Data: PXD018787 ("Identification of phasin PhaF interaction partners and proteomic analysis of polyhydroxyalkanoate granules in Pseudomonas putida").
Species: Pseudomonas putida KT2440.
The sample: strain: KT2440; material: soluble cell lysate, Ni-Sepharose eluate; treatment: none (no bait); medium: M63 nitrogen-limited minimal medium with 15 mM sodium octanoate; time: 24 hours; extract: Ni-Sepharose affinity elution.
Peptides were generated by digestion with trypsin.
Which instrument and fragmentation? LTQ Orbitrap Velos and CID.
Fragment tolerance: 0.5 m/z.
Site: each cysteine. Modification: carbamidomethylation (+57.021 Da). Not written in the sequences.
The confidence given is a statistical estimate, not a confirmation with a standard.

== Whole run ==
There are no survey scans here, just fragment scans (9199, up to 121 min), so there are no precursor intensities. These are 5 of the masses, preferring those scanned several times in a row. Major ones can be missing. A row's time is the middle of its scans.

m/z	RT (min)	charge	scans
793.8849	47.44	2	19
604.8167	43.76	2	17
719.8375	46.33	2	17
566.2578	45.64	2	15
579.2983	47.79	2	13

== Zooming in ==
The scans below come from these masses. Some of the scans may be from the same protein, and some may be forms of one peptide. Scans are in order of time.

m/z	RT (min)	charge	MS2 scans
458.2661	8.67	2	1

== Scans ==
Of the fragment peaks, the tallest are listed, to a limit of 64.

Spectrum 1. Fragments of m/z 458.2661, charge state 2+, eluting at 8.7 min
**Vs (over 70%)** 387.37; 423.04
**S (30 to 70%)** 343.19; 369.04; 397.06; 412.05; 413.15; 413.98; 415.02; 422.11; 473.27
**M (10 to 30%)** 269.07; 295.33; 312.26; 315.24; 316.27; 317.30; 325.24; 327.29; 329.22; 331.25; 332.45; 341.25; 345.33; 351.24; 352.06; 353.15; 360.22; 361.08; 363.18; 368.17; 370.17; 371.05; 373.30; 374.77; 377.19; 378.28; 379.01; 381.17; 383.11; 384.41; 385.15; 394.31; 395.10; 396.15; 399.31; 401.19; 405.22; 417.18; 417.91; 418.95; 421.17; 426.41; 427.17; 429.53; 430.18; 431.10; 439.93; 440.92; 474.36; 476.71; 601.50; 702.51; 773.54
Ions assigned: 473.27 -> y5 | 601.50 -> y6 +K | 702.51 -> y7 +T | 773.54 -> y8 +A | 387.37 -> y8²⁺ | 423.04 -> y9²⁺ +A | 315.24 -> b4 | 474.36 -> y5 M+1
Putative peptide: AAATKPAASK, probability 98%
Protein: Polyhydroxyalkanoate granule-associated protein GA2 (PP_5007, Q88D21)

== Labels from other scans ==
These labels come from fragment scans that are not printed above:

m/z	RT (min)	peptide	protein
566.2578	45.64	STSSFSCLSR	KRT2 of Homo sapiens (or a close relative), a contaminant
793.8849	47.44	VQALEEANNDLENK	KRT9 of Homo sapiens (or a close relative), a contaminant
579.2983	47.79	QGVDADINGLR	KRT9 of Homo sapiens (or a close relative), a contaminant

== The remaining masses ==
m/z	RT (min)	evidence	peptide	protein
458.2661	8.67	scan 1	AAATKPAASK	Polyhydroxyalkanoate granule-associated protein GA2 (Q88D21)
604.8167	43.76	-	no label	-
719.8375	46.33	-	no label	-